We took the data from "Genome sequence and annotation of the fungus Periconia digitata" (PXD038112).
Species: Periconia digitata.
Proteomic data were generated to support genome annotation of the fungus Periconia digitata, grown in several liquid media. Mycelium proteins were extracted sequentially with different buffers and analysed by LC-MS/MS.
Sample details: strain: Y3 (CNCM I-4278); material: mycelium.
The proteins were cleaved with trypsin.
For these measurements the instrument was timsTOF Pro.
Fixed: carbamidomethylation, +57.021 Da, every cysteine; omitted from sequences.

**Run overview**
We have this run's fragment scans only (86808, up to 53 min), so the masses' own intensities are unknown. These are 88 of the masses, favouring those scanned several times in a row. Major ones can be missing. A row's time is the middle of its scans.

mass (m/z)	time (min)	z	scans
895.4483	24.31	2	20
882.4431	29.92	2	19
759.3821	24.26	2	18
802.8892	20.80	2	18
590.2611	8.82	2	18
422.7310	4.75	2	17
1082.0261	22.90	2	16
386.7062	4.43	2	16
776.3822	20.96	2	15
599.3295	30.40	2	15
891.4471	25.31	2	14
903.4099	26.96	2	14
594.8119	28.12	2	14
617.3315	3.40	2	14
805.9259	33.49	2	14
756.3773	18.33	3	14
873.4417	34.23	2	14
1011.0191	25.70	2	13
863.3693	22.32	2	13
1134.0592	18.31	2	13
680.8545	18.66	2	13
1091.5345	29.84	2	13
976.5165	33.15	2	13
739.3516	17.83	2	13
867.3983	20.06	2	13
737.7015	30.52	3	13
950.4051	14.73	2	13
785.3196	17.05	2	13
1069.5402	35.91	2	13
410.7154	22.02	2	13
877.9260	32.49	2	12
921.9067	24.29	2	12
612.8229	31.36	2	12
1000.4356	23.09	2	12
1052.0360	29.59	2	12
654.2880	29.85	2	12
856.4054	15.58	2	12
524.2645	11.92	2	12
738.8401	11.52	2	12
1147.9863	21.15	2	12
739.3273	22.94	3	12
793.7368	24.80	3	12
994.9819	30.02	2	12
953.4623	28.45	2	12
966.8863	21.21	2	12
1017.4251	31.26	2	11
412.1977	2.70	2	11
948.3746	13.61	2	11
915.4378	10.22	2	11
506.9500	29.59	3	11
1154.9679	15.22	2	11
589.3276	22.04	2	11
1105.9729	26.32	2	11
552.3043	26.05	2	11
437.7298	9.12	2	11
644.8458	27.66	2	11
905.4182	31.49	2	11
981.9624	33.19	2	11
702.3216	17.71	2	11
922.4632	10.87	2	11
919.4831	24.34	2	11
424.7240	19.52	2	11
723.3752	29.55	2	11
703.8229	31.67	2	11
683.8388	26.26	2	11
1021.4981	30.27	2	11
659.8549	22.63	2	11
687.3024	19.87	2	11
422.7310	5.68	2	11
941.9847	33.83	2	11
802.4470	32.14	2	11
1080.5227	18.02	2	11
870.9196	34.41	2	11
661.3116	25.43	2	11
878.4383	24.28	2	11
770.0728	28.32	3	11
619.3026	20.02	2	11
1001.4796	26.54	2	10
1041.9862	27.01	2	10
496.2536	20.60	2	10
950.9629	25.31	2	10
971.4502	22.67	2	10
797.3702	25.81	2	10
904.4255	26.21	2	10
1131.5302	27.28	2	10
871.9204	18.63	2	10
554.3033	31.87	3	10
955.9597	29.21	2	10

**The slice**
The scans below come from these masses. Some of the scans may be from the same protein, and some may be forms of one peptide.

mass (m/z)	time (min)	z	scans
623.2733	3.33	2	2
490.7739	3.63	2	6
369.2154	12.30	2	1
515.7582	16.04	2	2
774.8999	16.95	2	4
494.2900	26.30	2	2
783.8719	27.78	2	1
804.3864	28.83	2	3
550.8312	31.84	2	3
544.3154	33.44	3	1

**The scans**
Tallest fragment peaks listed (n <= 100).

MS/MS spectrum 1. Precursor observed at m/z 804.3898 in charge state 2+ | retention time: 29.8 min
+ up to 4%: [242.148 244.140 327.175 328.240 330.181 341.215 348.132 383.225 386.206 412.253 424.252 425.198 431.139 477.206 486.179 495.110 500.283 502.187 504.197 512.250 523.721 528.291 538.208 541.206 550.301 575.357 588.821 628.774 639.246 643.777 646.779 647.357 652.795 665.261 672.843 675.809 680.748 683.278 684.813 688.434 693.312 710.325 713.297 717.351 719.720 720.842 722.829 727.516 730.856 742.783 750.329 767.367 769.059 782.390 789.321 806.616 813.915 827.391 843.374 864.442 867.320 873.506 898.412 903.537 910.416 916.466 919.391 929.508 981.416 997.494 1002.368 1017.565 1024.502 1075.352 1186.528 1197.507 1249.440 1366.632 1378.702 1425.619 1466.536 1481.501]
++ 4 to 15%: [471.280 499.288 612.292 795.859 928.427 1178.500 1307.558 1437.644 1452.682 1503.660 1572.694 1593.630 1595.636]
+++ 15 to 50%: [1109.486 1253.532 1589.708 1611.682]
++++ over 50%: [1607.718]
Peak annotations: 425.198 -> y3, 693.312 -> y6, 750.329 -> y7, 1109.486 -> y10, 1253.532 -> y12, 1366.632 -> y13, 1437.644 -> y14, 242.148 -> b3, 412.253 -> b5, 499.288 -> b6, 1178.500 -> y11-H2O, 710.325 -> y14-H2O^2+, 767.367 -> y15-NH3^2+, 795.859 -> precursor-NH3^2+
Best candidate: GLALGSPDFGGPNYDK
Probability: 0.99
Source protein: Glucose-methanol-choline oxidoreductase N-terminal domain-containing protein (PDIGIT_LOCUS13051, A0A9W4USD6)

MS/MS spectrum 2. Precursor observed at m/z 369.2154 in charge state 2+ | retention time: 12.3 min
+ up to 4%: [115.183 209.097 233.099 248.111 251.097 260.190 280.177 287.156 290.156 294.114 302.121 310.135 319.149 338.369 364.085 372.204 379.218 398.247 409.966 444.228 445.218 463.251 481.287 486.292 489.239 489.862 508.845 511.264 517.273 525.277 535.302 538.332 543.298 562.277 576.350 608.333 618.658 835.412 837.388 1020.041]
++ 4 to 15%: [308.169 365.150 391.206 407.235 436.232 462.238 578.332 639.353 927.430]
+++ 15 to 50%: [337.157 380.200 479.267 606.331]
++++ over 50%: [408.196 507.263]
Peak annotations: 538.332 -> y5, 337.157 -> b3, 408.196 -> b4, 507.263 -> b5, 606.331 -> b6, 319.149 -> b3-H2O, 380.200 -> a4, 479.267 -> a5, 578.332 -> a6, 308.169 -> int. HAV, 407.235 -> int. HAVV
Best candidate: AQHAVVL
Probability: 0.95
Source protein: 40S ribosomal protein S25 (PDIGIT_LOCUS9639, A0A9W4UKG7)

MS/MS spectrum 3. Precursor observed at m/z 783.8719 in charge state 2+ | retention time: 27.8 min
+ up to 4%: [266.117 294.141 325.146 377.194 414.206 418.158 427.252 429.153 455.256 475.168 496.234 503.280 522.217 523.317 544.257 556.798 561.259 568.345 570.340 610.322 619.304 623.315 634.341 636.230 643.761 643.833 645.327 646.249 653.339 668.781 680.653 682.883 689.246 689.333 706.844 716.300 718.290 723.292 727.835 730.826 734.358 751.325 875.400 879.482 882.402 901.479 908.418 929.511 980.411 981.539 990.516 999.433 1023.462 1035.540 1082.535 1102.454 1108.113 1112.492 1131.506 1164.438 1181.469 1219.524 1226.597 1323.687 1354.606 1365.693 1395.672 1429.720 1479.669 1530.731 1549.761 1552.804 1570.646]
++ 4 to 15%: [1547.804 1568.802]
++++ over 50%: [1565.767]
Peak annotations: none
Best candidate: no confident match

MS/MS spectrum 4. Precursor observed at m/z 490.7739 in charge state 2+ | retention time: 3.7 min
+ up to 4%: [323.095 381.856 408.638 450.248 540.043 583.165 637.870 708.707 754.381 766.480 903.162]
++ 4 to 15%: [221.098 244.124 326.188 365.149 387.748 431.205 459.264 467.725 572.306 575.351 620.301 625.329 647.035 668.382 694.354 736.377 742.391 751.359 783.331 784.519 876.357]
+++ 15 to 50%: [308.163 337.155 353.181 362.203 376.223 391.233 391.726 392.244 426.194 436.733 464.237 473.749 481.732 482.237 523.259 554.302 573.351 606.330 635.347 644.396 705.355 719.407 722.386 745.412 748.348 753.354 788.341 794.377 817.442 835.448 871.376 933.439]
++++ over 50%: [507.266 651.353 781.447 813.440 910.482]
Against scan 2, this peptide measures about 243.12 Da heavier. The peaks in common include that scan's b3, b5 and b6. Moved by the same mass: scan 2's y5 to 781.447 (y7 here).
Peak annotations: 573.351 -> y5, 644.396 -> y6, 781.447 -> y7, 391.233 -> y7^2+, 337.155 -> b3, 507.266 -> b5, 606.330 -> b6, 719.407 -> b7, 244.124 -> y2-H2O
Best candidate: AQHAVVLDK
Probability: 0.99
Source protein: 40S ribosomal protein S25 (PDIGIT_LOCUS9639, A0A9W4UKG7)

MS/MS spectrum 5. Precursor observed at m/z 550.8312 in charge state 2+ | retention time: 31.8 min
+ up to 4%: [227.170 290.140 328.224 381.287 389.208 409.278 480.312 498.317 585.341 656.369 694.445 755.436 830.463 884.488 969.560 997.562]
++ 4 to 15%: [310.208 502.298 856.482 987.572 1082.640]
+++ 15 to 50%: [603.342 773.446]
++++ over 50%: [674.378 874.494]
Peak annotations: 290.140 -> y2, 389.208 -> y3, 502.298 -> y4, 603.342 -> y5, 674.378 -> y6, 773.446 -> y7, 874.494 -> y8, 987.572 -> y9, 227.170 -> b2, 328.224 -> b3, 498.317 -> b5, 585.341 -> y5-H2O, 656.369 -> y6-H2O, 755.436 -> y7-H2O, 856.482 -> y8-H2O, 969.560 -> y9-H2O, 310.208 -> b3-H2O, 409.278 -> b4-H2O, 480.312 -> b5-H2O, 694.445 -> b7-H2O
Best candidate: LITVATLVDR
Probability: 0.99
Source protein: 40S ribosomal protein S25 (PDIGIT_LOCUS9639, A0A9W4UKG7)

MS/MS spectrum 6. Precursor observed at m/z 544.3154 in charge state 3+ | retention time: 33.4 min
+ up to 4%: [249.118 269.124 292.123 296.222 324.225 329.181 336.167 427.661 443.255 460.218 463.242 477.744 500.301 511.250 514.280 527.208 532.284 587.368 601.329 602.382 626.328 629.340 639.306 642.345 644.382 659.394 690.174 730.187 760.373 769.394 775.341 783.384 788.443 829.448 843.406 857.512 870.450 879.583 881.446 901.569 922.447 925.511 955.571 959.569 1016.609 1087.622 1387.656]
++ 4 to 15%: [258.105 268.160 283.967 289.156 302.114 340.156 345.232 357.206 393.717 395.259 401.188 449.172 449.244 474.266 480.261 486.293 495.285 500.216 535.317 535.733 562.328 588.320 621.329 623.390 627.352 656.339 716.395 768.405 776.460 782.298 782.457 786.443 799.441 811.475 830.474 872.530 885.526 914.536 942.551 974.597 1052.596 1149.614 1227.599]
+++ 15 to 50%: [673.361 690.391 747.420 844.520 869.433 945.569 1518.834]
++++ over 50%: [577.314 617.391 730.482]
Peak annotations: none
Best candidate: no reliable match

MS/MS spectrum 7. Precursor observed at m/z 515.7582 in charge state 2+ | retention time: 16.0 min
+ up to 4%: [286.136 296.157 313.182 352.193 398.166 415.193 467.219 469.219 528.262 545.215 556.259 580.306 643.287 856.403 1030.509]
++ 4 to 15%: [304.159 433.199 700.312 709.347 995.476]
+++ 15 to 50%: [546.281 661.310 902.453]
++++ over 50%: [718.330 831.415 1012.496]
Peak annotations: 304.159 -> y2, 433.199 -> y3, 546.281 -> y4, 661.310 -> y5, 718.330 -> y6, 831.415 -> y7, 902.453 -> y8, 313.182 -> b3, 856.403 -> b8, 415.193 -> y3-H2O, 643.287 -> y5-H2O, 700.312 -> y6-H2O, 296.157 -> b3-NH3, 352.193 -> b4-H2O, 467.219 -> b5-H2O, 580.306 -> b6-H2O, 709.347 -> b7-H2O, 1030.509 -> precursor, 286.136 -> int. LGD
Best candidate: QALGDLEER
Probability: 0.99
Source protein: 40S ribosomal protein S25 (PDIGIT_LOCUS9639, A0A9W4UKG7)

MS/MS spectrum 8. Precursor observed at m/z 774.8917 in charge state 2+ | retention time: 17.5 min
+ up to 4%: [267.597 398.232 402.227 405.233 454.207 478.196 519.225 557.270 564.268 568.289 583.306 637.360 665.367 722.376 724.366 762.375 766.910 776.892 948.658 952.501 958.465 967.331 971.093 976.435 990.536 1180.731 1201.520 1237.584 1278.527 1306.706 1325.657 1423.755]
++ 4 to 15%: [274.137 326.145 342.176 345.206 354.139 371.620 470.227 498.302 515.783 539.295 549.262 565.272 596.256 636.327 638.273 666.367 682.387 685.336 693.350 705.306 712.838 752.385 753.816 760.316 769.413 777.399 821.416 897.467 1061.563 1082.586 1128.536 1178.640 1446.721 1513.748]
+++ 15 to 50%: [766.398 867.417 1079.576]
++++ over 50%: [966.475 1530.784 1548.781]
Peak annotations: 345.206 -> y3, 402.227 -> y4, 636.327 -> y6, 693.350 -> y7, 867.417 -> y9, 966.475 -> y10, 1079.576 -> y11, 1178.640 -> y12, 1306.706 -> y13, 470.227 -> b5, 583.306 -> b6, 682.387 -> b7, 769.413 -> b8, 762.375 -> y8-H2O, 1061.563 -> y11-H2O, 354.139 -> b4-NH3, 665.367 -> b7-NH3, 752.385 -> b8-NH3, 766.398 -> precursor-NH3^2+, 1548.781 -> precursor, 274.137 -> int. VSS, 342.176 -> int. GGQV
Best candidate: QGGQVIVSSGAYGTPK
Probability: 0.99
Source protein: Glucose-methanol-choline oxidoreductase N-terminal domain-containing protein (PDIGIT_LOCUS13051, A0A9W4USD6)

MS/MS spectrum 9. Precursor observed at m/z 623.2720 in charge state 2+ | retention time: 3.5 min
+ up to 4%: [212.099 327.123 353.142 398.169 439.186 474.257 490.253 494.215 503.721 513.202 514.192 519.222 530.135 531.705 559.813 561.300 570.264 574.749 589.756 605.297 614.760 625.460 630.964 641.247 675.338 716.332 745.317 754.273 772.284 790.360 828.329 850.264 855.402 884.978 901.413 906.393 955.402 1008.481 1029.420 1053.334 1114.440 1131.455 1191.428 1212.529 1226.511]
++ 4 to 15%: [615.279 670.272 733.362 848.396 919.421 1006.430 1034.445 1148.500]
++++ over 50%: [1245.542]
Peak annotations: none
Best candidate: no reliable match

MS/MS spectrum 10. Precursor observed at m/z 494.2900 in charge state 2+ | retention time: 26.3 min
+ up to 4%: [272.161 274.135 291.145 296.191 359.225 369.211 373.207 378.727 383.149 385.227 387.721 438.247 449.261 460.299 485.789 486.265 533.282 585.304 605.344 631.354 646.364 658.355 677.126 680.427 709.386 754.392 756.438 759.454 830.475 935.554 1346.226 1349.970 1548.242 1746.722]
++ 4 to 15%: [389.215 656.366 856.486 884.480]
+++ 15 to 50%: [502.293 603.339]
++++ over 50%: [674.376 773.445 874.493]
Relative to scan 5, the neutral mass is about 113.08 Da lighter. Recurring here: scan 5's y3, y4, y5, y6, y7 and y8.
Peak annotations: 389.215 -> y3, 502.293 -> y4, 603.339 -> y5, 674.376 -> y6, 773.445 -> y7, 874.493 -> y8, 656.366 -> y6-H2O, 856.486 -> y8-H2O, 296.191 -> b3-H2O, 680.427 -> b7-H2O, 373.207 -> int. TVAT
Best candidate: ITVATLVDR
Probability: 0.99
Source protein: 40S ribosomal protein S25 (PDIGIT_LOCUS9639, A0A9W4UKG7)

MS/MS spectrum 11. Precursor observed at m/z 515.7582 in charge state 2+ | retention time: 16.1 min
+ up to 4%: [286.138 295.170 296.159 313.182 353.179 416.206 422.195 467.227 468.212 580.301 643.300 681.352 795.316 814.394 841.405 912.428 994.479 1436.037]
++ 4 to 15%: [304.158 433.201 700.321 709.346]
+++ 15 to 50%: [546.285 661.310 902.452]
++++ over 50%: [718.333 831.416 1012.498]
The same precursor as scan 7 and at about the same time. Recurring here: that scan's b3, y2, y3, y4, y5, y6, y7 and y8.
Peak annotations: 304.158 -> y2, 433.201 -> y3, 546.285 -> y4, 661.310 -> y5, 718.333 -> y6, 831.416 -> y7, 416.206 -> y7^2+, 902.452 -> y8, 313.182 -> b3, 643.300 -> y5-H2O, 700.321 -> y6-H2O, 814.394 -> y7-NH3, 295.170 -> b3-H2O, 296.159 -> b3-NH3, 353.179 -> b4-NH3, 467.227 -> b5-H2O, 580.301 -> b6-H2O, 709.346 -> b7-H2O, 286.138 -> int. LGD
Best candidate: QALGDLEER
Probability: 0.99
Source protein: 40S ribosomal protein S25 (PDIGIT_LOCUS9639, A0A9W4UKG7)

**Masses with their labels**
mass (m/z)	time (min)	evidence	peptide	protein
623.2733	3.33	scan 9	no label	-
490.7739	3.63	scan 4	AQHAVVLDK	40S ribosomal protein S25 (A0A9W4UKG7)
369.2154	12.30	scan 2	AQHAVVL	40S ribosomal protein S25 (A0A9W4UKG7)
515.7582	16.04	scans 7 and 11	QALGDLEER	40S ribosomal protein S25 (A0A9W4UKG7)
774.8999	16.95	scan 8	QGGQVIVSSGAYGTPK	Glucose-methanol-choline oxidoreductase N-terminal domain-containing protein (A0A9W4USD6)
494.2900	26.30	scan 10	ITVATLVDR	40S ribosomal protein S25 (A0A9W4UKG7)
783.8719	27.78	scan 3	no label	-
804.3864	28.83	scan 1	GLALGSPDFGGPNYDK	Glucose-methanol-choline oxidoreductase N-terminal domain-containing protein (A0A9W4USD6)
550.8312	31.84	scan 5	LITVATLVDR	40S ribosomal protein S25 (A0A9W4UKG7)
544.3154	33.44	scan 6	no label	-

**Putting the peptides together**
- Scans 1 and 8: 2 peptides of Glucose-methanol-choline oxidoreductase N-terminal domain-containing protein (PDIGIT_LOCUS13051, A0A9W4USD6). These scans cover residues 244-259 and 307-322 of its 544 residues.
- Scans 2, 4, 5, 7, 10 and 11: 5 peptides of 40S ribosomal protein S25 (PDIGIT_LOCUS9639, A0A9W4UKG7). These scans cover residues 24-32, 47-56 and 66-74 of its 127 residues.